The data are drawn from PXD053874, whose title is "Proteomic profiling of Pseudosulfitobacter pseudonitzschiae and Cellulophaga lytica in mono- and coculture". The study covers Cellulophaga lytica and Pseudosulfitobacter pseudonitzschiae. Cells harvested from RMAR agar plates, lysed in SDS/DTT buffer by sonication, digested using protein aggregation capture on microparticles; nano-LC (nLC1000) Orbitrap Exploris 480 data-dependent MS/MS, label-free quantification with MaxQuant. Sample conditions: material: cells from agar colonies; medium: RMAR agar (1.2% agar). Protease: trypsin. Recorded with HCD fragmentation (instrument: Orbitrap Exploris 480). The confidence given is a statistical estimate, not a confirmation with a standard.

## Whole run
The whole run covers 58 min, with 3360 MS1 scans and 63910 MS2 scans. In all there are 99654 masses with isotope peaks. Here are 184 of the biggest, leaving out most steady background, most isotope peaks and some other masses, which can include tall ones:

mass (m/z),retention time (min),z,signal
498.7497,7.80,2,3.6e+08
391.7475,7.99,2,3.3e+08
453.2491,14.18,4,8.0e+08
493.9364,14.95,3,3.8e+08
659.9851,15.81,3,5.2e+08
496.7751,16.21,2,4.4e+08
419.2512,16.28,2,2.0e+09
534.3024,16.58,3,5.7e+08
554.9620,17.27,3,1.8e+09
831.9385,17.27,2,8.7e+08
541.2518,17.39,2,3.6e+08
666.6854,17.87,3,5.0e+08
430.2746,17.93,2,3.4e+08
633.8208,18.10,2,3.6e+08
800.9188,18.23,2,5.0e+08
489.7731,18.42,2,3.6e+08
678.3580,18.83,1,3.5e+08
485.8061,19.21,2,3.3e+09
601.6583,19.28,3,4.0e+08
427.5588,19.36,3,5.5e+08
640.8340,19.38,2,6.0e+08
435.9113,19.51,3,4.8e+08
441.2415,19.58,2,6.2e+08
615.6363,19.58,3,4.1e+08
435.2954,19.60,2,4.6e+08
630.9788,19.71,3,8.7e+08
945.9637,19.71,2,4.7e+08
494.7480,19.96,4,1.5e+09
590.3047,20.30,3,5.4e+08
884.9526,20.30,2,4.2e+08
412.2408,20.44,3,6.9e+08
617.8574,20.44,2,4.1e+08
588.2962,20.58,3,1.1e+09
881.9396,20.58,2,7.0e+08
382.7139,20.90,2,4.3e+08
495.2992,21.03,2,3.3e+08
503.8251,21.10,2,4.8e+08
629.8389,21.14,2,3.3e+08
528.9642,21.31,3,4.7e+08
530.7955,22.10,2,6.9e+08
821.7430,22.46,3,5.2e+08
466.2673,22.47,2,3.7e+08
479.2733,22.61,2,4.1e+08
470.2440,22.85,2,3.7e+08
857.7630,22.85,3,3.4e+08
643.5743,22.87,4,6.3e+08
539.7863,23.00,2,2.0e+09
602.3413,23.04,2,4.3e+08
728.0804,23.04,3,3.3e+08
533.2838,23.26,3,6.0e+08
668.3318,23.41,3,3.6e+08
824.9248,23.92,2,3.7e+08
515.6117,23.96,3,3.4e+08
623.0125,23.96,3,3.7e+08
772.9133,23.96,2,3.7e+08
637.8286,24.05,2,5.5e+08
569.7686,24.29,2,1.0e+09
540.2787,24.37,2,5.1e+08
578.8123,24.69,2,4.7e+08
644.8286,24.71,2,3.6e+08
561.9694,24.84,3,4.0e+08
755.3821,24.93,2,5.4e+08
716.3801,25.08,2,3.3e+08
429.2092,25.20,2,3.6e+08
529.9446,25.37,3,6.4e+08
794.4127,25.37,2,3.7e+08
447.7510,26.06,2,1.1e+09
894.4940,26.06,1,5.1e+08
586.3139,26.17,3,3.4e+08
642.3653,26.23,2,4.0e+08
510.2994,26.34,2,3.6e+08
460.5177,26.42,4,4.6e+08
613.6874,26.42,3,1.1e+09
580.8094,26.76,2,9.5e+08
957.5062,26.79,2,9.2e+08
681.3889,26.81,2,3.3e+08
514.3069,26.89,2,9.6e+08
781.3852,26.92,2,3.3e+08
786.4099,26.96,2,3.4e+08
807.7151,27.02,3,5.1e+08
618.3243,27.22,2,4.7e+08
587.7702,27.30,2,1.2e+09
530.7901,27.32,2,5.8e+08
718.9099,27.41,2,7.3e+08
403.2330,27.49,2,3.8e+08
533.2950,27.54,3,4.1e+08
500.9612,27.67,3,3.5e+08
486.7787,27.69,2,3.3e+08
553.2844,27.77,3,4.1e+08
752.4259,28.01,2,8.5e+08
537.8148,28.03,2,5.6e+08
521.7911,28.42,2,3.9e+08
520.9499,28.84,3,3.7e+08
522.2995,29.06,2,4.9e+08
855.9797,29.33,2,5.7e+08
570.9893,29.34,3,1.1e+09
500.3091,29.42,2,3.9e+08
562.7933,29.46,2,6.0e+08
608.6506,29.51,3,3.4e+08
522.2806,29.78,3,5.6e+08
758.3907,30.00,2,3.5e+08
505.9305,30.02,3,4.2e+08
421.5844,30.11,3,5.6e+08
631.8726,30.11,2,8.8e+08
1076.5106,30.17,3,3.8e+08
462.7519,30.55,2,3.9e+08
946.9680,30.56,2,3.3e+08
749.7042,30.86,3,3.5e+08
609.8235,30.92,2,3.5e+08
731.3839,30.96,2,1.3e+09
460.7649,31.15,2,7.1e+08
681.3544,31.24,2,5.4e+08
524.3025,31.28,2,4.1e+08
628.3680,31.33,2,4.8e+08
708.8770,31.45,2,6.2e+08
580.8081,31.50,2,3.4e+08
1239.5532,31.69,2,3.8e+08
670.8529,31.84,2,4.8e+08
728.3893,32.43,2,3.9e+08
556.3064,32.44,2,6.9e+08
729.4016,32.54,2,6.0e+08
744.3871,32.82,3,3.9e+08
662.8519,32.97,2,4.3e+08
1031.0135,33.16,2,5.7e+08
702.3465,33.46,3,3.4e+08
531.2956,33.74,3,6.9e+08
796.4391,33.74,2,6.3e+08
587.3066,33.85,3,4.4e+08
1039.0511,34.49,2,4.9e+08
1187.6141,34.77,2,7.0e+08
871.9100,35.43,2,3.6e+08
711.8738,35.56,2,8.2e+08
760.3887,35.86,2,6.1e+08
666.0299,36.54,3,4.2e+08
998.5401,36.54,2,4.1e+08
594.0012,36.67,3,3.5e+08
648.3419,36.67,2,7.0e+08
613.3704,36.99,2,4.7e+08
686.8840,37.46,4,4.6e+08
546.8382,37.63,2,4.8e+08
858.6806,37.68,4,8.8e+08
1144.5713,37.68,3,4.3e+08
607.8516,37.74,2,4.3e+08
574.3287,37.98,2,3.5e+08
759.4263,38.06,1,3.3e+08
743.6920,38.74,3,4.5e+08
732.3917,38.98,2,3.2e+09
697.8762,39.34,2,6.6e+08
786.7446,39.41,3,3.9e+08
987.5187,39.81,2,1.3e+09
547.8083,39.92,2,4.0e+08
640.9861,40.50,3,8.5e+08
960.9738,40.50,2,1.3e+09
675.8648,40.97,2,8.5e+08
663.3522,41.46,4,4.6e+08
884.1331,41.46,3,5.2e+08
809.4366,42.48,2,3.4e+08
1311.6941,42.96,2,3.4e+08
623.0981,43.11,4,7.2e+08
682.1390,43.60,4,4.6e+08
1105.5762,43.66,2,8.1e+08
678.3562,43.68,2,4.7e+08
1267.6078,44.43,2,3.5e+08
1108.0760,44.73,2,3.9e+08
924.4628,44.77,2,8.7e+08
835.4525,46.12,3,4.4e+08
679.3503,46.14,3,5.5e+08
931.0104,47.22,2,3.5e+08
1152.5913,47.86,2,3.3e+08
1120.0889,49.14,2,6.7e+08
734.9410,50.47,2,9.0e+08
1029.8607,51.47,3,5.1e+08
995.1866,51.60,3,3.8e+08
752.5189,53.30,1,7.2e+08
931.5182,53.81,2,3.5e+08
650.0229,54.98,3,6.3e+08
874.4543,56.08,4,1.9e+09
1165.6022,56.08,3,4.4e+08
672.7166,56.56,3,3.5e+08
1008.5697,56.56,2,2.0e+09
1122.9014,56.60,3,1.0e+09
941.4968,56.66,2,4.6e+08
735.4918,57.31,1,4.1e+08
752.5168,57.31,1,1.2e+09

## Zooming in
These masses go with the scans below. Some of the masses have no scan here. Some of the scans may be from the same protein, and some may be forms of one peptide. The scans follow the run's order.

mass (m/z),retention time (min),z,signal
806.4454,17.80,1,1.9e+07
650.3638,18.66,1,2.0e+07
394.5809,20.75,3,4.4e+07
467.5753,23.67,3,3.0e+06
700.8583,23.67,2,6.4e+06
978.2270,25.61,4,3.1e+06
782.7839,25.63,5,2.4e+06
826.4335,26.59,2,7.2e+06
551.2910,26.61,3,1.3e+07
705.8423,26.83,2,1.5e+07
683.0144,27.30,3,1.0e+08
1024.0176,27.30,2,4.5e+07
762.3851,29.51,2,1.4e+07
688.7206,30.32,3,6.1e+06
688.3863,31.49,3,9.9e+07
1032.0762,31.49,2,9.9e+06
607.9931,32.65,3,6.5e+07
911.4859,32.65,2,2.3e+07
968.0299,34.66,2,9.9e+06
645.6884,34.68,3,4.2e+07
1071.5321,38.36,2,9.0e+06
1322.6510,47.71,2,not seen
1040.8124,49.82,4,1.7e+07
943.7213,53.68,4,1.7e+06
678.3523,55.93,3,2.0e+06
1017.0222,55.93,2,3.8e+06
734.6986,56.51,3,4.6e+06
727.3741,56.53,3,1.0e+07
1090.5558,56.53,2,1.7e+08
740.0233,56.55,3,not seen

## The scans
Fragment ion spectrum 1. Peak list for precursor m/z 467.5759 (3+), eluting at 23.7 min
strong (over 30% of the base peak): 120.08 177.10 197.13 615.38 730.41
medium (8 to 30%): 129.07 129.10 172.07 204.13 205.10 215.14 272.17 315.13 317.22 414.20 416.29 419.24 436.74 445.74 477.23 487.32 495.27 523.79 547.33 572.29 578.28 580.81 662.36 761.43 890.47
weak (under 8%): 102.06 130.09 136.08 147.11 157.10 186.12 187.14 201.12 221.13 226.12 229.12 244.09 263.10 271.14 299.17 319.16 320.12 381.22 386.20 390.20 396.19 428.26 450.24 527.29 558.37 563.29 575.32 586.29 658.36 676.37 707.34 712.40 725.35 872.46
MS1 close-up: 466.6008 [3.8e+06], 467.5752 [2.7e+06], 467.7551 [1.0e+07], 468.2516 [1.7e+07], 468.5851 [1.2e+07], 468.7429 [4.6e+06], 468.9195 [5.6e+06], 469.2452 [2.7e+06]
Putative peptide: KVEAFTFTSADGK
Est. probability: 99%
Next best: none found
From: Dipeptidyl-peptidase IV (Celly_3275, F0RF75)
Ion assignments:
102.06 Imm-E
120.08 Imm-F
129.10 y1-H2O
130.09 y1-NH3
147.11 y1
186.12 y2-H2O
204.13 y2
244.09 int(ADG)
319.16 y3
390.20 y4
396.19 int(FTF)
477.23 y5
575.32 b5
578.28 y6
658.36 b6-H2O
676.37 b6
707.34 y7-H2O
725.35 y7
Probable second peptide in the scan: GFDGAAVIGK, 2+, precursor 467.76. Ions: b2 205.10, y3 317.22, b3 320.12, y4 416.29, y5 487.32, y6 558.37, y7 615.38, y8 730.41

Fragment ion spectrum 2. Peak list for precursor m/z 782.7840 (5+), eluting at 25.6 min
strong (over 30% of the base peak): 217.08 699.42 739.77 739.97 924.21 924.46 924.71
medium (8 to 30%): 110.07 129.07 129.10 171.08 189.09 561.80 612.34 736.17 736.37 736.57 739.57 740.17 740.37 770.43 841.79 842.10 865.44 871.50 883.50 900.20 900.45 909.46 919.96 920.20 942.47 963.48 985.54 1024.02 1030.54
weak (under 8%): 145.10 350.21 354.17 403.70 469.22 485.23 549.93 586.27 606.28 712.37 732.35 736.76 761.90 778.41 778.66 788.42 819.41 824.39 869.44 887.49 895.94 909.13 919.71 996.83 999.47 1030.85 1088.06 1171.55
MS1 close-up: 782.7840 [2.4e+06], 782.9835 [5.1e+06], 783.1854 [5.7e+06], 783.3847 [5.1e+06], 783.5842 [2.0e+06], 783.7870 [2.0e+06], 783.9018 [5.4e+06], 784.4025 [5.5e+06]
Putative peptide: TDPSFHHTVYMAPNHKYFVDVAETHNTAPVTNLR
Est. probability: 90%
Next best: none found
From: Dipeptidyl-peptidase IV (Celly_3275, F0RF75)
Ion assignments:
110.07 Imm-H
189.09 a2
217.08 b2
350.21 y6^2
469.22 int(PSFH)
561.80 y10^2
606.28 int(PSFHH)
699.42 y6
712.37 y13^2
739.57 y32^5
739.77 y32^5 iso1
739.97 y32^5 iso2
740.17 y32^5 iso3
761.90 y14^2
819.41 y15^2
865.44 y23^3
871.50 y8
909.13 y24^3
942.47 y17^2
963.48 y25^3
985.54 y9
1024.02 y18^2
1088.06 y19^2

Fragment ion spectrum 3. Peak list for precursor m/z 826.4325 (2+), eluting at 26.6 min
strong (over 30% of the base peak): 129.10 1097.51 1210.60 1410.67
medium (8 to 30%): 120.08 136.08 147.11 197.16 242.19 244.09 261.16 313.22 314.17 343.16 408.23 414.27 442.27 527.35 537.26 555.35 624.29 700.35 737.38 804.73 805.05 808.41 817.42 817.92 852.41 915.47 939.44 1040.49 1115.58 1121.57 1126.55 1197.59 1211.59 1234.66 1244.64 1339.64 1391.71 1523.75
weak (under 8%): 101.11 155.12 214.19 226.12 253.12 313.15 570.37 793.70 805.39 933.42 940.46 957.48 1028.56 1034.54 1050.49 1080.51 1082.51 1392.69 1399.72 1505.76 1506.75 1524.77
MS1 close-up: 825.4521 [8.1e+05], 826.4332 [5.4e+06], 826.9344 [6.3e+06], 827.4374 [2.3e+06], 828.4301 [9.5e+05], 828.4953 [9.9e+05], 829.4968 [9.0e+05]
Putative peptide: KIAEIGTSDLSEFNK
Est. probability: 99%
Next best: none found
From: Dipeptidyl-peptidase IV (Celly_3275, F0RF75)
Ion assignments:
101.11 a1
120.08 Imm-F
129.10 y1-H2O
147.11 y1
214.19 a2
242.19 b2
261.16 y2
313.22 b3
314.17 int(IAE)
408.23 y3
414.27 a4
442.27 b4
527.35 a5
537.26 y4
555.35 b5
624.29 y5
737.38 y6
817.42 precursor-H2O^2
817.92 precursor-NH3^2
852.41 y7
915.47 b9
939.44 y8
1028.56 b10
1040.49 y9
1097.51 y10
1210.60 y11
1244.64 b12
1339.64 y12
1391.71 b13
1410.67 y13
1505.76 b14
1506.75 y14-NH3
1523.75 y14

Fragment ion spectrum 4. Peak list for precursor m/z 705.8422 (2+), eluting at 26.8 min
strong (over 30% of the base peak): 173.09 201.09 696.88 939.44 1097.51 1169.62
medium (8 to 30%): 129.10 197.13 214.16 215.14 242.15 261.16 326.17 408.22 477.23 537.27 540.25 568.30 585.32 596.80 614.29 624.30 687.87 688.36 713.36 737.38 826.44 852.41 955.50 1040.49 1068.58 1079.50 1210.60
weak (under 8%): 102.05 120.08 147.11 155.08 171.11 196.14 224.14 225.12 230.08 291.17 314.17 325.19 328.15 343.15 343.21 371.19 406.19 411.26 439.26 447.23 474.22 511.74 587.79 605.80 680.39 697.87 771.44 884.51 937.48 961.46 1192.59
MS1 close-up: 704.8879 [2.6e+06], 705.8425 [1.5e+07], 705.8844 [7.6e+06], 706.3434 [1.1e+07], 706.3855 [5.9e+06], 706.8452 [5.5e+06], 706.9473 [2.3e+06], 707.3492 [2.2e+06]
Compared with scan 3, this peptide measures about 241.18 Da lighter. Shared peaks include that scan's y4, y5, y6, y7, y8, y9, y10 and y11. Moved by the same mass: scan 3's b4 to 201.09 (b2 here), b5 to 314.17 (b3 here).
Putative peptide: AEIGTSDLSEFNK
Est. probability: 99%
Next best: none found
From: Dipeptidyl-peptidase IV (Celly_3275, F0RF75)
Ion assignments:
102.05 Imm-E
120.08 Imm-F
129.10 y1-H2O
147.11 y1
171.11 int(IG)
173.09 a2
201.09 b2
261.16 y2
314.17 b3
371.19 b4
408.22 y3
477.23 int(LSEF)
511.74 y9-H2O^2
537.27 y4
540.25 y10-H2O^2
596.80 y11-H2O^2
605.80 y11^2
624.30 y5
737.38 y6
852.41 y7
939.44 y8
1040.49 y9
1079.50 y10-H2O
1097.51 y10
1192.59 y11-H2O
1210.60 y11

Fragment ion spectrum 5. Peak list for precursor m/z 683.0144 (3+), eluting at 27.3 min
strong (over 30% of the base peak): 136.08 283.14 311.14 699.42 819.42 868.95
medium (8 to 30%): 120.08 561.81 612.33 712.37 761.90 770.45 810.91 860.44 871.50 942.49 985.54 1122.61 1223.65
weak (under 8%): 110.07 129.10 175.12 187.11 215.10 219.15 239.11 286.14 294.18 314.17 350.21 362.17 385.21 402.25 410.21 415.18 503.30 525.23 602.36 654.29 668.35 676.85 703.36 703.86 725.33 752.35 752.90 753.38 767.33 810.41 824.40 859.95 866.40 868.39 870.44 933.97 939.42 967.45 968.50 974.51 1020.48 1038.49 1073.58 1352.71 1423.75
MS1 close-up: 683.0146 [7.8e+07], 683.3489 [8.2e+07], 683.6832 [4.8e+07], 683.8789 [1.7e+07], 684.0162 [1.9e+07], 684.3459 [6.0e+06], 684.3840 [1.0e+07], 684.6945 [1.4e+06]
Against scan 2, this peptide measures about 1862.86 Da lighter. The peaks in common include that scan's y6^2, y8, y9, y10^2, y13^2, y14^2, y15^2 and y17^2.
Putative peptide: YFVDVAETHNTAPVTNLR
Est. probability: 99%
Next best: none found
From: Dipeptidyl-peptidase IV (Celly_3275, F0RF75)
Ion assignments:
110.07 Imm-H
120.08 Imm-F
136.08 Imm-Y
175.12 y1
187.11 int(VD-CO)
215.10 int(VD)
239.11 int(TH)
283.14 a2
286.14 int(DVA)
311.14 b2
314.17 int(VDV)
350.21 y6^2
362.17 int(FVD)
402.25 y3
410.21 b3
415.18 int(DVAE)
503.30 y4
525.23 b4
561.81 y10^2
602.36 y5
612.33 y11^2
676.85 y12^2
699.42 y6
703.36 y13-H2O^2
703.86 y13-NH3^2
712.37 y13^2
752.90 y14-H2O^2
753.38 y14-NH3^2
761.90 y14^2
770.45 y7
810.41 y15-H2O^2
810.91 y15-NH3^2
819.42 y15^2
859.95 y16-H2O^2
860.44 y16-NH3^2
868.95 y16^2
871.50 y8
933.97 y17-NH3^2
942.49 y17^2
985.54 y9
1122.61 y10
1223.65 y11
1352.71 y12

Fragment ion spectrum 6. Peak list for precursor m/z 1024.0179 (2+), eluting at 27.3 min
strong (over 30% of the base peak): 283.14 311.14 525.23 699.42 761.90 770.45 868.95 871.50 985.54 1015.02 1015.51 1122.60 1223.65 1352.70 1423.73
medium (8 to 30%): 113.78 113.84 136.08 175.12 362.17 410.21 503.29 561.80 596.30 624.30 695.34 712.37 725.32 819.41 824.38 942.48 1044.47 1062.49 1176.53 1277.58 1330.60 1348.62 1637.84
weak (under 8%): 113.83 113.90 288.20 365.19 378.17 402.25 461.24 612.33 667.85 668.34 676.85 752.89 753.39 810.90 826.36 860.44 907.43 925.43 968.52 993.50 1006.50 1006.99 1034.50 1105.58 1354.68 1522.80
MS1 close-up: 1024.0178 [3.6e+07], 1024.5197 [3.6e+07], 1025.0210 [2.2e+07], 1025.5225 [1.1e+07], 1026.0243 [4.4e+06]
Same neutral mass as scan 5, in a different charge state and at about the same time. Shared peaks include that scan's y11^2, y12, y12^2, y13^2, y14^2, y15^2, y16^2 and y17^2.
Putative peptide: YFVDVAETHNTAPVTNLR
Est. probability: 99%
Next best: none found
From: Dipeptidyl-peptidase IV (Celly_3275, F0RF75)
Ion assignments:
136.08 Imm-Y
175.12 y1
283.14 a2
288.20 y2
311.14 b2
362.17 int(FVD)
402.25 y3
410.21 b3
461.24 int(FVDV)
503.29 y4
525.23 b4
561.80 y10^2
612.33 y11^2
624.30 b5
667.85 y12-H2O^2
668.34 y12-H2O^2 iso1
676.85 y12^2
695.34 b6
699.42 y6
712.37 y13^2
752.89 y14-H2O^2
753.39 y14-NH3^2
761.90 y14^2
770.45 y7
810.90 y15-NH3^2
819.41 y15^2
824.38 b7
860.44 y16-NH3^2
868.95 y16^2
871.50 y8
907.43 b8-H2O
925.43 b8
942.48 y17^2
968.52 y9-NH3
985.54 y9
1015.02 precursor-H2O^2
1015.51 precursor-NH3^2
1034.50 a9
1044.47 b9-H2O
1062.49 b9
1105.58 y10-NH3
1122.60 y10
1176.53 b10
1223.65 y11
1277.58 b11
1330.60 b12-H2O
1348.62 b12
1352.70 y12
1423.73 y13
1522.80 y14
1637.84 y15

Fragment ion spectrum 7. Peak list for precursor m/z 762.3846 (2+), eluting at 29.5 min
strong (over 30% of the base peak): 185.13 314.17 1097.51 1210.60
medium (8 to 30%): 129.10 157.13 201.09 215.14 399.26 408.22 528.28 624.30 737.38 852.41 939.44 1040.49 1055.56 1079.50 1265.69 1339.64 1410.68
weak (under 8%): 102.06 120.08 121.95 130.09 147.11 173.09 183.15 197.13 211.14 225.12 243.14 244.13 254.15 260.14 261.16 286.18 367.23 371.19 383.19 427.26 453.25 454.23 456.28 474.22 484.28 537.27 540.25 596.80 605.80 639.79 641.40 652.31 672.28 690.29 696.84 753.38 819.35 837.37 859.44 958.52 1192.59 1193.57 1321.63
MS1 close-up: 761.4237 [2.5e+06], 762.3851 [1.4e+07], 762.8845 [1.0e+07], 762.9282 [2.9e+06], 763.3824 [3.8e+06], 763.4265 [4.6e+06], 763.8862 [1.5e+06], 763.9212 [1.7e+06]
Compared with scan 4, the neutral mass is about 113.08 Da heavier. The peaks in common include scan 4's y5, y6, y7, y8, y9, y10, y11 and y11^2. Shifted by that mass: that scan's b2 to 314.17 (b3 here), b3 to 427.26 (b4 here), b4 to 484.28 (b5 here).
Putative peptide: IAEIGTSDLSEFNK
Est. probability: 99%
Next best: none found
From: Dipeptidyl-peptidase IV (Celly_3275, F0RF75)
Ion assignments:
102.06 Imm-E
120.08 Imm-F
129.10 y1-H2O
130.09 y1-NH3
147.11 y1
157.13 a2
173.09 int(AE-CO)
185.13 b2
201.09 int(AE)
215.14 int(EI-CO)
225.12 int(EI-H2O)
243.14 int(EI)
244.13 y2-NH3
261.16 y2
286.18 a3
314.17 b3
371.19 int(AEIG)
399.26 a4
408.22 y3
427.26 b4
456.28 a5
484.28 b5
537.27 y4
540.25 y10-H2O^2
596.80 y11-H2O^2
605.80 y11^2
624.30 y5
696.84 y13-H2O^2
737.38 y6
753.38 precursor-H2O^2
852.41 y7
939.44 y8
1040.49 y9
1079.50 y10-H2O
1097.51 y10
1192.59 y11-H2O
1193.57 y11-NH3
1210.60 y11
1321.63 y12-H2O
1339.64 y12
1410.68 y13

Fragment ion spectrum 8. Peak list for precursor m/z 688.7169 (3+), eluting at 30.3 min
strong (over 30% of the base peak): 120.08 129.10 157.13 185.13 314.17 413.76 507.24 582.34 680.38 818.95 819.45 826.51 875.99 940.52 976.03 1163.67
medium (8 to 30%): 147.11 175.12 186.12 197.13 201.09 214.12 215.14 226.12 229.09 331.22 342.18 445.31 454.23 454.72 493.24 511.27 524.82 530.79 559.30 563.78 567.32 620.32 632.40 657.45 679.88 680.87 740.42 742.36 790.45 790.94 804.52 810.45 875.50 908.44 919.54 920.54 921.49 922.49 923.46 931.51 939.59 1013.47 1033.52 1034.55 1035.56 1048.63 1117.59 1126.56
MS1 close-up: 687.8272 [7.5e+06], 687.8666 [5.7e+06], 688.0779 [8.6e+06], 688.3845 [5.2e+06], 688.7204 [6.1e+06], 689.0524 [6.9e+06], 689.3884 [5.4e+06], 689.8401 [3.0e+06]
Putative peptide: IAEIGTSDLSEFNKLGLKK selected as M+1
Est. probability: 75%
Next best: IAEIGTSDLSEFN(deam)KLGLKK (10%)
The extra dalton could be deamidation or an isotope peak.
From: Dipeptidyl-peptidase IV (Celly_3275, F0RF75)
Ion assignments, taking the likeliest candidate:
120.08 Imm-F
129.10 y1-H2O
147.11 y1
157.13 a2
185.13 b2
314.17 b3
445.31 y4
567.32 b6-H2O
582.34 y10^2
790.45 y14^2
790.94 y14^2 iso1
810.45 y15-NH3^2
818.95 y15^2
819.45 y15^2 iso1
875.50 y16^2
875.99 y16^2 iso1
1163.67 y10

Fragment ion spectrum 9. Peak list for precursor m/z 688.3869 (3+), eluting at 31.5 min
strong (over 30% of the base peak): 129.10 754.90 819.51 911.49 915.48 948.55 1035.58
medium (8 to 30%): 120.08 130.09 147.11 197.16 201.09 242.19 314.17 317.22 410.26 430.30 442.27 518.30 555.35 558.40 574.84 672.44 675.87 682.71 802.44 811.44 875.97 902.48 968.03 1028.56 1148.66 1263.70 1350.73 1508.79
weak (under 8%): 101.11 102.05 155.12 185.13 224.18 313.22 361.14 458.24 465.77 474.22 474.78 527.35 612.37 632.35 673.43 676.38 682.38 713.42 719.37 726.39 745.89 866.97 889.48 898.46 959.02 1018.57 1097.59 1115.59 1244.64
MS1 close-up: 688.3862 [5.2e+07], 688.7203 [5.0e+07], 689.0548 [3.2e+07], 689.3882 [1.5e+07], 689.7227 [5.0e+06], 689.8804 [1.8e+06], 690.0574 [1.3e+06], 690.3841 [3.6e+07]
Relative to scan 3, this peptide measures about 411.29 Da heavier. Recurring here: scan 3's b2, b3, b4, b5, b9, b10, b12 and y1. Shifted by that mass: that scan's y2 to 672.44 (y6 here), y3 to 819.51 (y7 here), y4 to 948.55 (y8 here), y5 to 1035.58 (y9 here), y6 to 1148.66 (y10 here).
Putative peptide: KIAEIGTSDLSEFNKLGLK
Est. probability: 99%
Next best: none found
From: Dipeptidyl-peptidase IV (Celly_3275, F0RF75)
Ion assignments:
101.11 a1
102.05 Imm-E
120.08 Imm-F
129.10 y1-H2O
130.09 y1-NH3
147.11 y1
185.13 int(IA)
201.09 int(AE)
224.18 b2-H2O
242.19 b2
313.22 b3
314.17 int(IAE)
317.22 y3
361.14 int(GTSD)
410.26 y7^2
430.30 y4
442.27 b4
458.24 b9^2
465.77 y8-H2O^2
474.78 y8^2
518.30 y9^2
527.35 a5
555.35 b5
558.40 y5
574.84 y10^2
612.37 b6
632.35 y11^2
672.44 y6
675.87 y12^2
682.38 precursor-H2O^3
682.71 precursor-NH3^3
713.42 b7
726.39 y13^2
745.89 y14-H2O^2
754.90 y14^2
802.44 y15-H2O^2
811.44 y15^2
819.51 y7
866.97 y16-H2O^2
875.97 y16^2
898.46 b9-NH3
902.48 b17^2
911.49 y17^2
915.48 b9
948.55 y8
959.02 b18^2
968.03 y18^2
1028.56 b10
1035.58 y9
1097.59 b11-H2O
1115.59 b11
1148.66 y10
1244.64 b12
1263.70 y11
1350.73 y12
1508.79 y14

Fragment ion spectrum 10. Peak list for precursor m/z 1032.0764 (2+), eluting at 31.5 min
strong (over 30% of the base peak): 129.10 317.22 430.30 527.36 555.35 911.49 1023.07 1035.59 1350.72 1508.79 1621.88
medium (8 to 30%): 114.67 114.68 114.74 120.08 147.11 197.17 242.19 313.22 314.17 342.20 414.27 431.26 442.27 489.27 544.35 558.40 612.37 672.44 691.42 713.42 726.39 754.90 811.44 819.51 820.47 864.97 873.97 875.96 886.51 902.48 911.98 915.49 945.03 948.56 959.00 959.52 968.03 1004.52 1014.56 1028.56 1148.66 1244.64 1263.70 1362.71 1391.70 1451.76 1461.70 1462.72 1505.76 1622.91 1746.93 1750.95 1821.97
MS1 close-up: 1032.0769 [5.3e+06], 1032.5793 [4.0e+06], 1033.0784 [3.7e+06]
The same neutral mass as scan 9, in a different charge state and at about the same time. Recurring here: scan 9's y12, y13^2, y14, y14^2, y15^2, y16^2, y17^2 and y18^2.
Putative peptide: KIAEIGTSDLSEFNKLGLK
Est. probability: 99%
Next best: none found
From: Dipeptidyl-peptidase IV (Celly_3275, F0RF75)
Ion assignments:
120.08 Imm-F
129.10 y1-H2O
147.11 y1
242.19 b2
313.22 b3
314.17 int(IAE)
317.22 y3
414.27 a4
430.30 y4
442.27 b4
527.36 a5
555.35 b5
558.40 y5
612.37 b6
672.44 y6
713.42 b7
726.39 y13^2
754.90 y14^2
811.44 y15^2
819.51 y7
864.97 b16-H2O^2
873.97 b16^2
875.96 y16^2
902.48 b17^2
911.49 y17^2
915.49 b9
948.56 y8
959.52 y18-NH3^2
968.03 y18^2
1023.07 precursor-H2O^2
1028.56 b10
1035.59 y9
1148.66 y10
1244.64 b12
1263.70 y11
1350.72 y12
1391.70 b13
1451.76 y13
1505.76 b14
1508.79 y14
1621.88 y15
1746.93 b16
1750.95 y16
1821.97 y17

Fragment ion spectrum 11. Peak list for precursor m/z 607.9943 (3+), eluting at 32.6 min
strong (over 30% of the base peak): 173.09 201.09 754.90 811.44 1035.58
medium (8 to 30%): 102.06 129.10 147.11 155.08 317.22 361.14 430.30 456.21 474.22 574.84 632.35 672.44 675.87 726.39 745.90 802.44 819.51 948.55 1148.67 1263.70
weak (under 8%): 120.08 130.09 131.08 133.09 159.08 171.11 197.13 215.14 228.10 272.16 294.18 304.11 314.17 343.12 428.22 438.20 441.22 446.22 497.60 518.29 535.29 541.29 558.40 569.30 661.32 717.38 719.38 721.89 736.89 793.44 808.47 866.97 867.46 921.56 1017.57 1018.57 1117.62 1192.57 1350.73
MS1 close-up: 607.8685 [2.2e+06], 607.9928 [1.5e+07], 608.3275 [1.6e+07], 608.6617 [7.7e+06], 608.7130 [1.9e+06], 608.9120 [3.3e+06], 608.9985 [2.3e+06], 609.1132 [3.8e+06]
Compared with scan 10, the neutral mass is about 241.18 Da lighter. Shared peaks include that scan's y8, y9, y10, y11, y12, y13^2, y14^2 and y15^2. Moved by the same mass: scan 10's b4 to 201.09 (b2 here), b5 to 314.17 (b3 here).
Putative peptide: AEIGTSDLSEFNKLGLK
Est. probability: 99%
Next best: none found
From: Dipeptidyl-peptidase IV (Celly_3275, F0RF75)
Ion assignments:
102.06 Imm-E
120.08 Imm-F
129.10 y1-H2O
130.09 y1-NH3
131.08 int(GT-CO)
147.11 y1
159.08 int(GT)
171.11 int(IG)
173.09 a2
201.09 b2
272.16 int(IGT)
304.11 int(TSD)
314.17 b3
317.22 y3
361.14 int(GTSD)
430.30 y4
518.29 y9^2
558.40 y5
574.84 y10^2
632.35 y11^2
672.44 y6
675.87 y12^2
717.38 y13-H2O^2
726.39 y13^2
745.90 y14-H2O^2
754.90 y14^2
802.44 y15-H2O^2
811.44 y15^2
819.51 y7
866.97 y16-H2O^2
867.46 y16-NH3^2
948.55 y8
1017.57 y9-H2O
1035.58 y9
1148.67 y10
1263.70 y11
1350.73 y12

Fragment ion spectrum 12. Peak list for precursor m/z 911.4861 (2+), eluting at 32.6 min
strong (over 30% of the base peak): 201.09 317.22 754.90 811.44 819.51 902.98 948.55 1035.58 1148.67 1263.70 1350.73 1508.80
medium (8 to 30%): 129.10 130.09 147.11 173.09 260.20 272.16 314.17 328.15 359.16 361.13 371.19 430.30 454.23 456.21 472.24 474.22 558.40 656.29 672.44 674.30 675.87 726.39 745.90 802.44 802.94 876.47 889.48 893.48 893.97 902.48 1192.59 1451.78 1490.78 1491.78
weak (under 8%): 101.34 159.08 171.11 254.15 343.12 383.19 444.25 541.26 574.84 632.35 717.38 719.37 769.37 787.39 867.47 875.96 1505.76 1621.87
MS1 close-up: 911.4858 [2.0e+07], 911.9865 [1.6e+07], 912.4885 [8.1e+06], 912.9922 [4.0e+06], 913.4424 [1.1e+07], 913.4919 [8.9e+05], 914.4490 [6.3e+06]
The same neutral mass as scan 11, in a different charge state and at about the same time. The peaks in common include scan 11's y10^2, y11, y11^2, y12, y12^2, y13^2, y14^2 and y15^2.
Putative peptide: AEIGTSDLSEFNKLGLK
Est. probability: 99%
Next best: none found
From: Dipeptidyl-peptidase IV (Celly_3275, F0RF75)
Ion assignments:
129.10 y1-H2O
130.09 y1-NH3
147.11 y1
159.08 int(GT)
171.11 int(IG)
173.09 a2
201.09 b2
254.15 int(IGT-H2O)
260.20 y2
272.16 int(IGT)
314.17 b3
317.22 y3
361.13 int(GTSD)
371.19 b4
430.30 y4
444.25 a5
454.23 b5-H2O
472.24 b5
541.26 b6-H2O
558.40 y5
574.84 y10^2
632.35 y11^2
656.29 b7-H2O
672.44 y6
674.30 b7
675.87 y12^2
717.38 y13-H2O^2
726.39 y13^2
745.90 y14-H2O^2
754.90 y14^2
769.37 b8-H2O
787.39 b8
802.44 y15-H2O^2
802.94 y15-H2O^2 iso1
811.44 y15^2
819.51 y7
875.96 y16^2
876.47 y16^2 iso1
902.48 precursor-H2O^2
902.98 precursor-H2O^2 iso1
948.55 y8
1035.58 y9
1148.67 y10
1263.70 y11
1350.73 y12
1451.78 y13
1490.78 y14-H2O
1491.78 y14-NH3
1505.76 b14
1508.80 y14
1621.87 y15

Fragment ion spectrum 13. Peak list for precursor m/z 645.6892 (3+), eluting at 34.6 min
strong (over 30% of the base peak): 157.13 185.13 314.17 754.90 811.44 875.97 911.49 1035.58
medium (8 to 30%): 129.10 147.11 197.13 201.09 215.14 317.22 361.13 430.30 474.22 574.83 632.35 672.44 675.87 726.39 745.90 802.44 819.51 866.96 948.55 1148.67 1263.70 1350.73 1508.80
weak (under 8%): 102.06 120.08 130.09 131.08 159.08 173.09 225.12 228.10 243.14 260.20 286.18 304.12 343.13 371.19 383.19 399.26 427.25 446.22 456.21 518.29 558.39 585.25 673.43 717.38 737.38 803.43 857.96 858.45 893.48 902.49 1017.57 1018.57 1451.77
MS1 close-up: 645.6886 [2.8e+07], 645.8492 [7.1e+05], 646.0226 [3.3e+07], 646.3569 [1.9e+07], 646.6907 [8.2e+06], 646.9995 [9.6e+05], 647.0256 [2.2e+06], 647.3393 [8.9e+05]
Relative to scan 11, the neutral mass is about 113.08 Da heavier. The peaks in common include that scan's y10^2, y11, y11^2, y12, y12^2, y13^2, y14^2 and y15^2. Shifted by that mass: that scan's b2 to 314.17 (b3 here), b3 to 427.25 (b4 here).
Putative peptide: IAEIGTSDLSEFNKLGLK
Est. probability: 99%
Next best: none found
From: Dipeptidyl-peptidase IV (Celly_3275, F0RF75)
Ion assignments:
102.06 Imm-E
120.08 Imm-F
129.10 y1-H2O
130.09 y1-NH3
131.08 int(GT-CO)
147.11 y1
157.13 a2
159.08 int(GT)
173.09 int(AE-CO)
185.13 b2
201.09 int(AE)
215.14 int(EI-CO)
225.12 int(EI-H2O)
243.14 int(EI)
260.20 y2
286.18 a3
304.12 int(TSD)
314.17 b3
317.22 y3
361.13 int(GTSD)
371.19 int(AEIG)
399.26 a4
427.25 b4
430.30 y4
518.29 y9^2
558.39 y5
574.83 y10^2
632.35 y11^2
672.44 y6
675.87 y12^2
717.38 y13-H2O^2
726.39 y13^2
745.90 y14-H2O^2
754.90 y14^2
802.44 y15-H2O^2
811.44 y15^2
819.51 y7
866.96 y16-H2O^2
875.97 y16^2
902.49 y17-H2O^2
911.49 y17^2
948.55 y8
1017.57 y9-H2O
1018.57 y9-NH3
1035.58 y9
1148.67 y10
1263.70 y11
1350.73 y12
1451.77 y13
1508.80 y14

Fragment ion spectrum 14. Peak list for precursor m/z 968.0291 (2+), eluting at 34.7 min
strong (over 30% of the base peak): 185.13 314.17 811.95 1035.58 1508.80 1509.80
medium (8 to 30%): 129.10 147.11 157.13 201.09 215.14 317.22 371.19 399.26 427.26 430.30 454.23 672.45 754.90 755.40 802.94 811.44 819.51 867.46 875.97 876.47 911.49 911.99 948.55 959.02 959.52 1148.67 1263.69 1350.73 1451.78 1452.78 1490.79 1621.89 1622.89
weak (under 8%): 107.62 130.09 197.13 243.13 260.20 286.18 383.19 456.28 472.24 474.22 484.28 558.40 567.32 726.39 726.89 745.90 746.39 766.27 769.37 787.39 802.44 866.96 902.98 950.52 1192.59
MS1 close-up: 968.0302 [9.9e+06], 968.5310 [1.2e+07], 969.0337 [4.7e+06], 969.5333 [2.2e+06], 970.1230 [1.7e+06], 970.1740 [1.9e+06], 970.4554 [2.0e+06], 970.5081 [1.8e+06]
The same neutral mass as scan 13, in a different charge state and at about the same time. Shared peaks include scan 13's y12, y13, y13^2, y14, y14^2, y15^2, y16^2 and y17^2.
Putative peptide: IAEIGTSDLSEFNKLGLK
Est. probability: 99%
Next best: none found
From: Dipeptidyl-peptidase IV (Celly_3275, F0RF75)
Ion assignments:
129.10 y1-H2O
130.09 y1-NH3
147.11 y1
157.13 a2
185.13 b2
201.09 int(AE)
215.14 int(EI-CO)
243.13 int(EI)
260.20 y2
286.18 a3
314.17 b3
317.22 y3
371.19 int(AEIG)
399.26 a4
427.26 b4
430.30 y4
456.28 a5
484.28 b5
558.40 y5
567.32 b6-H2O
672.45 y6
726.39 y13^2
726.89 y13^2 iso1
745.90 y14-H2O^2
746.39 y14-NH3^2
754.90 y14^2
755.40 y14^2 iso1
769.37 b8-H2O
787.39 b8
802.44 y15-H2O^2
802.94 y15-NH3^2
811.44 y15^2
811.95 y15^2 iso1
819.51 y7
866.96 y16-H2O^2
867.46 y16-NH3^2
875.97 y16^2
876.47 y16^2 iso1
902.98 y17-NH3^2
911.49 y17^2
911.99 y17^2 iso1
948.55 y8
959.02 precursor-H2O^2
959.52 precursor-NH3^2
1035.58 y9
1148.67 y10
1263.69 y11
1350.73 y12
1451.78 y13
1452.78 y13 iso1
1490.79 y14-H2O
1508.80 y14
1509.80 y14 iso1
1621.89 y15
1622.89 y15 iso1

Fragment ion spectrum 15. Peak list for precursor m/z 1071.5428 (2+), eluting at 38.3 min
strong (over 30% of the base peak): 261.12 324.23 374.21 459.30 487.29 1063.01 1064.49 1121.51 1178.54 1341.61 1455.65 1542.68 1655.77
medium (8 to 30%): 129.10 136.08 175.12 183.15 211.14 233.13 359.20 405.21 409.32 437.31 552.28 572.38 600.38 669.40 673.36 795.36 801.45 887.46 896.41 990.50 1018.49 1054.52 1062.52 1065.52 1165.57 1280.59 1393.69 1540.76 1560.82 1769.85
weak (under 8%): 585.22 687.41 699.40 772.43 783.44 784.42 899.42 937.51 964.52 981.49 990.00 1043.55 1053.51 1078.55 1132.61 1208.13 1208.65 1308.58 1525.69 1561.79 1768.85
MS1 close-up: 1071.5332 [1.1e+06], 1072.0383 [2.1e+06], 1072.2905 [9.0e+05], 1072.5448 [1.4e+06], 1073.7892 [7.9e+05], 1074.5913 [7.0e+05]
Putative peptide: YPLLLSNYGGPATNEFTER
Est. probability: 90%
Next best: none found
From: Dipeptidyl-peptidase IV (Celly_3275, F0RF75)
Ion assignments:
136.08 Imm-Y
175.12 y1
183.15 int(PL-CO)
211.14 int(PL)
233.13 a2
261.12 b2
324.23 int(PLL)
374.21 b3
405.21 y3
437.31 int(PLLL)
459.30 a4
487.29 b4
552.28 y4
572.38 a5
600.38 b5
669.40 b6-H2O
687.41 b6
783.44 b7-H2O
784.42 b7-NH3
795.36 y6
801.45 b7
896.41 y7
964.52 b8
981.49 y18-NH3^2
990.00 y18^2
990.50 y18^2 iso1
1062.52 precursor-H2O^2
1063.01 precursor-NH3^2
1064.49 y9
1078.55 b10
1121.51 y10
1178.54 y11
1341.61 y12
1455.65 y13
1542.68 y14
1655.77 y15
1768.85 y16
1769.85 y16 iso1

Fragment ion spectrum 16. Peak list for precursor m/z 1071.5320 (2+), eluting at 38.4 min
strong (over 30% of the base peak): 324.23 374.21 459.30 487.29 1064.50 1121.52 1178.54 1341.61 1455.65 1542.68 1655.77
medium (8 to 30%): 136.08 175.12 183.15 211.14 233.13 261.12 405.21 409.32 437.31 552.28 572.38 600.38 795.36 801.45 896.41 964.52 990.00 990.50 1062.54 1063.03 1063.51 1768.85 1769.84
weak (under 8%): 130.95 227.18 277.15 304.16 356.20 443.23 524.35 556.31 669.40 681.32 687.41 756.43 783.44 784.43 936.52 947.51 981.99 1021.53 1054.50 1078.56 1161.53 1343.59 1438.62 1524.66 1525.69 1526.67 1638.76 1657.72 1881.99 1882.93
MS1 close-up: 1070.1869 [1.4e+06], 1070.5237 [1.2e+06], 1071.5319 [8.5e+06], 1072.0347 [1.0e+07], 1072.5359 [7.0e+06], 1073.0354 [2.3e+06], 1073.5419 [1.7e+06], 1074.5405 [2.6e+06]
Same precursor as scan 15 and at about the same time. The peaks in common include scan 15's y10, y11, y12, y13, y14, y15, y16 and y18^2.
Putative peptide: YPLLLSNYGGPATNEFTER
Est. probability: 99%
Next best: none found
From: Dipeptidyl-peptidase IV (Celly_3275, F0RF75)
Ion assignments:
136.08 Imm-Y
175.12 y1
183.15 int(PL-CO)
211.14 int(PL)
227.18 int(LL)
233.13 a2
261.12 b2
304.16 y2
324.23 int(PLL)
356.20 b3-H2O
374.21 b3
405.21 y3
437.31 int(PLLL)
459.30 a4
487.29 b4
524.35 int(PLLLS)
552.28 y4
572.38 a5
600.38 b5
669.40 b6-H2O
681.32 y5
687.41 b6
783.44 b7-H2O
784.43 b7-NH3
795.36 y6
801.45 b7
896.41 y7
936.52 a8
964.52 b8
990.00 y18^2
990.50 y18^2 iso1
1021.53 b9
1064.50 y9
1078.56 b10
1121.52 y10
1178.54 y11
1341.61 y12
1438.62 y13-NH3
1455.65 y13
1524.66 y14-H2O
1542.68 y14
1655.77 y15
1768.85 y16

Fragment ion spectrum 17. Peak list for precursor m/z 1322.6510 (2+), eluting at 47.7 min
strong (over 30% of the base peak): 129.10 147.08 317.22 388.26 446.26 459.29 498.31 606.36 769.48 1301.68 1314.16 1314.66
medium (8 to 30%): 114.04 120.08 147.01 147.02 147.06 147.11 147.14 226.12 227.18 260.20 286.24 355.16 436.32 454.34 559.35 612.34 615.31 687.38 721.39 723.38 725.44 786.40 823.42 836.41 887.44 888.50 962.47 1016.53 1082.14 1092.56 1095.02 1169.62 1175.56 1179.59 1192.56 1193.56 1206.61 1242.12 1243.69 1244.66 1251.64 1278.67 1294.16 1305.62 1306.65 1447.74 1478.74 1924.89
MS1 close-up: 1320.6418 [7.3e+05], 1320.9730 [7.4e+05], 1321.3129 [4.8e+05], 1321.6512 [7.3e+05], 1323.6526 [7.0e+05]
Putative peptide: RLLDNLYQNLGFTEMDDFAAGIK
Est. probability: 90%
Next best: none found
From: Dipeptidyl-peptidase IV (Celly_3275, F0RF75)
Ion assignments:
120.08 Imm-F
129.10 y1-H2O
147.11 y1
260.20 y2
317.22 y3
388.26 y4
459.29 y5
498.31 b4
606.36 y6
612.34 b5
721.39 y7
725.44 b6
836.41 y8
888.50 b7
962.47 b16^2
1016.53 b8
1243.69 b10
1314.16 precursor-NH3^2
1314.66 precursor-NH3^2 iso1

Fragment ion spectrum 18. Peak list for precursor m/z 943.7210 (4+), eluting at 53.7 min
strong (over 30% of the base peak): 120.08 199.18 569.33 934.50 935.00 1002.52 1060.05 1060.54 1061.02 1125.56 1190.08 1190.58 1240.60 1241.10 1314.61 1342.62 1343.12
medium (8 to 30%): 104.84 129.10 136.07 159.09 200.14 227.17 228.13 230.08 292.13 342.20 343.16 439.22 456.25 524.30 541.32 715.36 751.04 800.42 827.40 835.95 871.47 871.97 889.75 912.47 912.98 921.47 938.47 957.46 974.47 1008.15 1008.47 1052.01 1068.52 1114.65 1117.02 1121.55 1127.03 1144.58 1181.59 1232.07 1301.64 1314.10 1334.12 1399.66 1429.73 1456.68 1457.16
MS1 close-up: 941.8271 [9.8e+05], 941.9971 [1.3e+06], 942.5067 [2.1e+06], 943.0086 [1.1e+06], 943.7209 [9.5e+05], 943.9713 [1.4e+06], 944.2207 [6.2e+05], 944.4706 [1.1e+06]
Putative peptide: LLDNLYQNLGFTEMDDFAAGIKSLYNRPYFNK selected as M+1
Est. probability: 85%
Next best: none found
From: Dipeptidyl-peptidase IV (Celly_3275, F0RF75)
Ion assignments:
120.08 Imm-F
129.10 y1-H2O
136.07 Imm-Y
199.18 a2
200.14 int(NL-CO)
227.17 b2
228.13 int(NL)
230.08 int(DN)
292.13 int(YQ)
342.20 b3
343.16 int(LDN)
439.22 b4-NH3
456.25 b4
569.33 b5
715.36 b6-NH3
827.40 y21^3
835.95 y14^2
871.47 y15^2
871.97 y15^2 iso1
921.47 y7-NH3
957.46 b8-NH3
1002.52 y17^2
1060.05 y18^2
1117.02 y19-NH3^2
1125.56 y19^2
1144.58 b10
1190.08 y20^2
1190.58 y20^2 iso1
1232.07 y21-NH3^2
1240.60 y21^2
1241.10 y21^2 iso1
1301.64 y10
1334.12 y23-NH3^2
1342.62 y23^2
1343.12 y23^2 iso1
1429.73 y11

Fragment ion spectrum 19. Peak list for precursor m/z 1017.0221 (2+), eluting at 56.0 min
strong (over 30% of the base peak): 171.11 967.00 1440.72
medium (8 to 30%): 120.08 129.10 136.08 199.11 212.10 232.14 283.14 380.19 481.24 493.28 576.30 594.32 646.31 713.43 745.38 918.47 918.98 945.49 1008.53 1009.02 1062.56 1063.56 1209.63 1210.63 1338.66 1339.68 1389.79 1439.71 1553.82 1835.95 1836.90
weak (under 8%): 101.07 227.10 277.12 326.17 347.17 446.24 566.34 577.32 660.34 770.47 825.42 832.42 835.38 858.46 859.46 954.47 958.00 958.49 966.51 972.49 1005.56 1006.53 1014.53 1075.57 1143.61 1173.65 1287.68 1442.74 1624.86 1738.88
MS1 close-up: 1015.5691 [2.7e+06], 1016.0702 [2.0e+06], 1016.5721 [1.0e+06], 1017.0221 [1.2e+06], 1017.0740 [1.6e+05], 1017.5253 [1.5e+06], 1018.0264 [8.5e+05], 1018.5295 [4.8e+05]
Putative peptide: TPPNALTEFGFLVAEVDGR
Est. probability: 99%
Next best: none found
From: Dipeptidyl-peptidase IV (Celly_3275, F0RF75)
Ion assignments:
120.08 Imm-F
171.11 a2
199.11 b2
232.14 y2
283.14 int(PNA)
347.17 y3
380.19 int(PPNA)
446.24 y4
481.24 b5
493.28 int(PPNAL)
594.32 b6
646.31 y6
745.38 y7
858.46 y8
954.47 b9-NH3
966.51 y18^2
1062.56 y10
1063.56 y10 iso1
1209.63 y11
1338.66 y12
1439.71 y13

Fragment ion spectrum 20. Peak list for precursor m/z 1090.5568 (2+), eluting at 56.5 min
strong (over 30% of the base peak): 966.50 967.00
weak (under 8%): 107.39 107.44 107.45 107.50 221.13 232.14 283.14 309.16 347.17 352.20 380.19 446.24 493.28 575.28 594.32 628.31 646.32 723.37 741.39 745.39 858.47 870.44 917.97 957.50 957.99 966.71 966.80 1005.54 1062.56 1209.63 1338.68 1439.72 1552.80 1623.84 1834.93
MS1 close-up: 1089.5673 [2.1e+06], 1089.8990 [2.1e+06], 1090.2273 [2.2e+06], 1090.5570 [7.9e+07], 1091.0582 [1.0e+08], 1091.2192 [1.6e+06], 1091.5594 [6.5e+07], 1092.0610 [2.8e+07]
Against scan 19, this peptide measures about 147.07 Da heavier. Recurring here: that scan's y6, y7, y8, y10, y11, y12, y13 and y18^2. Moved by the same mass: that scan's b5 to 628.31 (b6 here), b6 to 741.39 (b7 here).
Putative peptide: FTPPNALTEFGFLVAEVDGR
Est. probability: 99%
Next best: none found
From: Dipeptidyl-peptidase IV (Celly_3275, F0RF75)
Ion assignments:
221.13 a2
232.14 y2
283.14 int(PNA)
309.16 int(PPN)
347.17 y3
380.19 int(PPNA)
446.24 y4
493.28 int(PPNAL)
575.28 y5
594.32 int(PPNALT)
628.31 b6
646.32 y6
741.39 b7
745.39 y7
858.47 y8
917.97 y17^2
957.50 y18-H2O^2
957.99 y18-NH3^2
966.50 y18^2
967.00 y18^2 iso1
1005.54 y9
1062.56 y10
1209.63 y11
1338.68 y12
1439.72 y13
1552.80 y14
1623.84 y15
1834.93 y17

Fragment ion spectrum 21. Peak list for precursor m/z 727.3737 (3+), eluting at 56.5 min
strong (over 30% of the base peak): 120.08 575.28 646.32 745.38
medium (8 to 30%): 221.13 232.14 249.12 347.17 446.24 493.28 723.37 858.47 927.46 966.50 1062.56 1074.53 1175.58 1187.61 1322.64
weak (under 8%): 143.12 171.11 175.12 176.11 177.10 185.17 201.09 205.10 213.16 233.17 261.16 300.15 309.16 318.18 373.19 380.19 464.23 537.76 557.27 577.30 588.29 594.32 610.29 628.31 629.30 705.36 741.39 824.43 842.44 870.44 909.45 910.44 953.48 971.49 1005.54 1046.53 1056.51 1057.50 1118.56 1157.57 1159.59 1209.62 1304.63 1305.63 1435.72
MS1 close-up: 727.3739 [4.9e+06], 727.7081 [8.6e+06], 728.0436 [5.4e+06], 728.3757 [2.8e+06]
Same neutral mass as scan 20, in a different charge state and at about the same time. Shared peaks include scan 20's y5, y6, y7, y8, y9, y10, y11 and y18^2.
Putative peptide: FTPPNALTEFGFLVAEVDGR
Est. probability: 99%
Next best: none found
From: Dipeptidyl-peptidase IV (Celly_3275, F0RF75)
Ion assignments:
120.08 Imm-F
143.12 int(VA-CO)
171.11 int(VA)
175.12 y1
177.10 int(FG-CO)
185.17 int(LV-CO)
201.09 int(AE)
205.10 int(FG)
213.16 int(LV)
221.13 a2
232.14 y2
249.12 b2
261.16 int(FL)
300.15 int(VAE)
309.16 int(PPN)
318.18 a3
347.17 y3
373.19 y7^2
380.19 int(PPNA)
446.24 y4
493.28 int(PPNAL)
557.27 b5
575.28 y5
610.29 b6-H2O
628.31 b6
646.32 y6
741.39 b7
745.38 y7
824.43 b8-H2O
842.44 b8
858.47 y8
953.48 b9-H2O
966.50 y18^2
971.49 b9
1005.54 y9
1062.56 y10
1118.56 b10
1157.57 b11-H2O
1175.58 b11
1209.62 y11
1304.63 b12-H2O
1305.63 b12-NH3
1322.64 b12
1435.72 b13

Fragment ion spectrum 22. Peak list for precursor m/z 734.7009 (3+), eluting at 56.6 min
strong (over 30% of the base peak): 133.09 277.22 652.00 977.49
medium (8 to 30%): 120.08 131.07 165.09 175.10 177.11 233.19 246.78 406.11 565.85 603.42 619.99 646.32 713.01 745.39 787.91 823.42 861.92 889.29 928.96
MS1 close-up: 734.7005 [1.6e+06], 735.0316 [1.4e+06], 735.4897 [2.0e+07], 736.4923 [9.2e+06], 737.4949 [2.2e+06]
Putative peptide: FTPPNALTEFGFLVAEVDGR and a sodium ion in place of a proton (+21.982 Da), position not fixed by the fragments
Est. probability: 40%
Next best: none found
From: Dipeptidyl-peptidase IV (Celly_3275, F0RF75), if the peptide is right
Ion assignments:
120.08 Imm-F
646.32 y6
652.00 y18^3
745.39 y7
787.91 y14^2
823.42 y15^2
928.96 y17^2
977.49 y18^2

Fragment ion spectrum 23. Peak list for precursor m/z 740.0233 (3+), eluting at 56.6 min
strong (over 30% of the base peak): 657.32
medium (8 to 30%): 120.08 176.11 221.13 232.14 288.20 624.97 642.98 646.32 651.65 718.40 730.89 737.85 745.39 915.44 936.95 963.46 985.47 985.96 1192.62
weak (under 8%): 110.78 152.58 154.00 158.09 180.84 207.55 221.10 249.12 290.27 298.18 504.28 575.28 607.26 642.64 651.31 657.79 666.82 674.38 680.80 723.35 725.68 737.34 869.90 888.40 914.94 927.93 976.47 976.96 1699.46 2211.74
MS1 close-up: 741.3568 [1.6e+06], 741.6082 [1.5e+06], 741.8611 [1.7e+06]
Putative peptide: FTPPNALTEFGFLVAEVDGR with a calcium ion in place of two protons (+37.947 Da) (unlocalised)
Est. probability: 40%
Next best: none found
From: Dipeptidyl-peptidase IV (Celly_3275, F0RF75), if the peptide is right
Ion assignments:
120.08 Imm-F
158.09 y1-NH3
221.13 a2
232.14 y2
249.12 b2
575.28 y5
624.97 y17^3
646.32 y6
657.32 y18^3
745.39 y7
888.40 y16^2
927.93 y17-H2O^2
936.95 y17^2
976.47 y18-H2O^2
976.96 y18-NH3^2
985.47 y18^2
1192.62 y11-NH3

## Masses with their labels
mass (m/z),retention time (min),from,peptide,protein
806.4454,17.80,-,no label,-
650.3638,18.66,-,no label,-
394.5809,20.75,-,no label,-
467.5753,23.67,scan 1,KVEAFTFTSADGK,Dipeptidyl-peptidase IV (F0RF75)
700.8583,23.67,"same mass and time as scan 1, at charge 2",KVEAFTFTSADGK,Dipeptidyl-peptidase IV (F0RF75)
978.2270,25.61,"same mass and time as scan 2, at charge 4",TDPSFHHTVYMAPNHKYFVDVAETHNTAPVTNLR,Dipeptidyl-peptidase IV (F0RF75)
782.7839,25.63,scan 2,TDPSFHHTVYMAPNHKYFVDVAETHNTAPVTNLR,Dipeptidyl-peptidase IV (F0RF75)
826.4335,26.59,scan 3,KIAEIGTSDLSEFNK,Dipeptidyl-peptidase IV (F0RF75)
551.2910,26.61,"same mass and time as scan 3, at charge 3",KIAEIGTSDLSEFNK,Dipeptidyl-peptidase IV (F0RF75)
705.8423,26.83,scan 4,AEIGTSDLSEFNK,Dipeptidyl-peptidase IV (F0RF75)
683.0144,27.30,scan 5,YFVDVAETHNTAPVTNLR,Dipeptidyl-peptidase IV (F0RF75)
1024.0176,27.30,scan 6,YFVDVAETHNTAPVTNLR,Dipeptidyl-peptidase IV (F0RF75)
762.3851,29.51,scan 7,IAEIGTSDLSEFNK,Dipeptidyl-peptidase IV (F0RF75)
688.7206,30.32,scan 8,IAEIGTSDLSEFNKLGLKK selected as M+1 (uncertain),Dipeptidyl-peptidase IV (F0RF75)
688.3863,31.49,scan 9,KIAEIGTSDLSEFNKLGLK,Dipeptidyl-peptidase IV (F0RF75)
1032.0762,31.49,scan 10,KIAEIGTSDLSEFNKLGLK,Dipeptidyl-peptidase IV (F0RF75)
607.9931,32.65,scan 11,AEIGTSDLSEFNKLGLK,Dipeptidyl-peptidase IV (F0RF75)
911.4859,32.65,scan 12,AEIGTSDLSEFNKLGLK,Dipeptidyl-peptidase IV (F0RF75)
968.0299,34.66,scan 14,IAEIGTSDLSEFNKLGLK,Dipeptidyl-peptidase IV (F0RF75)
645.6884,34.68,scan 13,IAEIGTSDLSEFNKLGLK,Dipeptidyl-peptidase IV (F0RF75)
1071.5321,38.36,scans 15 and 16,YPLLLSNYGGPATNEFTER,Dipeptidyl-peptidase IV (F0RF75)
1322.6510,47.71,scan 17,RLLDNLYQNLGFTEMDDFAAGIK,Dipeptidyl-peptidase IV (F0RF75)
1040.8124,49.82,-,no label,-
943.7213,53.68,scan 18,LLDNLYQNLGFTEMDDFAAGIKSLYNRPYFNK selected as M+1,Dipeptidyl-peptidase IV (F0RF75)
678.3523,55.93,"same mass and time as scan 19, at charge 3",TPPNALTEFGFLVAEVDGR,Dipeptidyl-peptidase IV (F0RF75)
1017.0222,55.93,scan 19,TPPNALTEFGFLVAEVDGR,Dipeptidyl-peptidase IV (F0RF75)
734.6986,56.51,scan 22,FTPPNALTEFGFLVAEVDGR with a sodium ion in place of a proton (+21.982 Da); the site is not settled (only a guess),"Dipeptidyl-peptidase IV (F0RF75), if the peptide is right"
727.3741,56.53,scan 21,FTPPNALTEFGFLVAEVDGR,Dipeptidyl-peptidase IV (F0RF75)
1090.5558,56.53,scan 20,FTPPNALTEFGFLVAEVDGR,Dipeptidyl-peptidase IV (F0RF75)
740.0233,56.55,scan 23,FTPPNALTEFGFLVAEVDGR with a calcium ion in place of two protons (+37.947 Da) (unlocalised) (only a guess),"Dipeptidyl-peptidase IV (F0RF75), if the peptide is right"

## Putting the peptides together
- Scans 1, 2, 3, 4, 5, 6, 7, 8, 9, 10, 11, 12, 13, 14, 15, 16, 17, 18, 19, 20 and 21: 15 peptides of Dipeptidyl-peptidase IV (Celly_3275, F0RF75). These scans cover residues 385-418, 424-455, 474-512 and 520-552 of its 689 residues. Scans 22 and 23 may belong here too.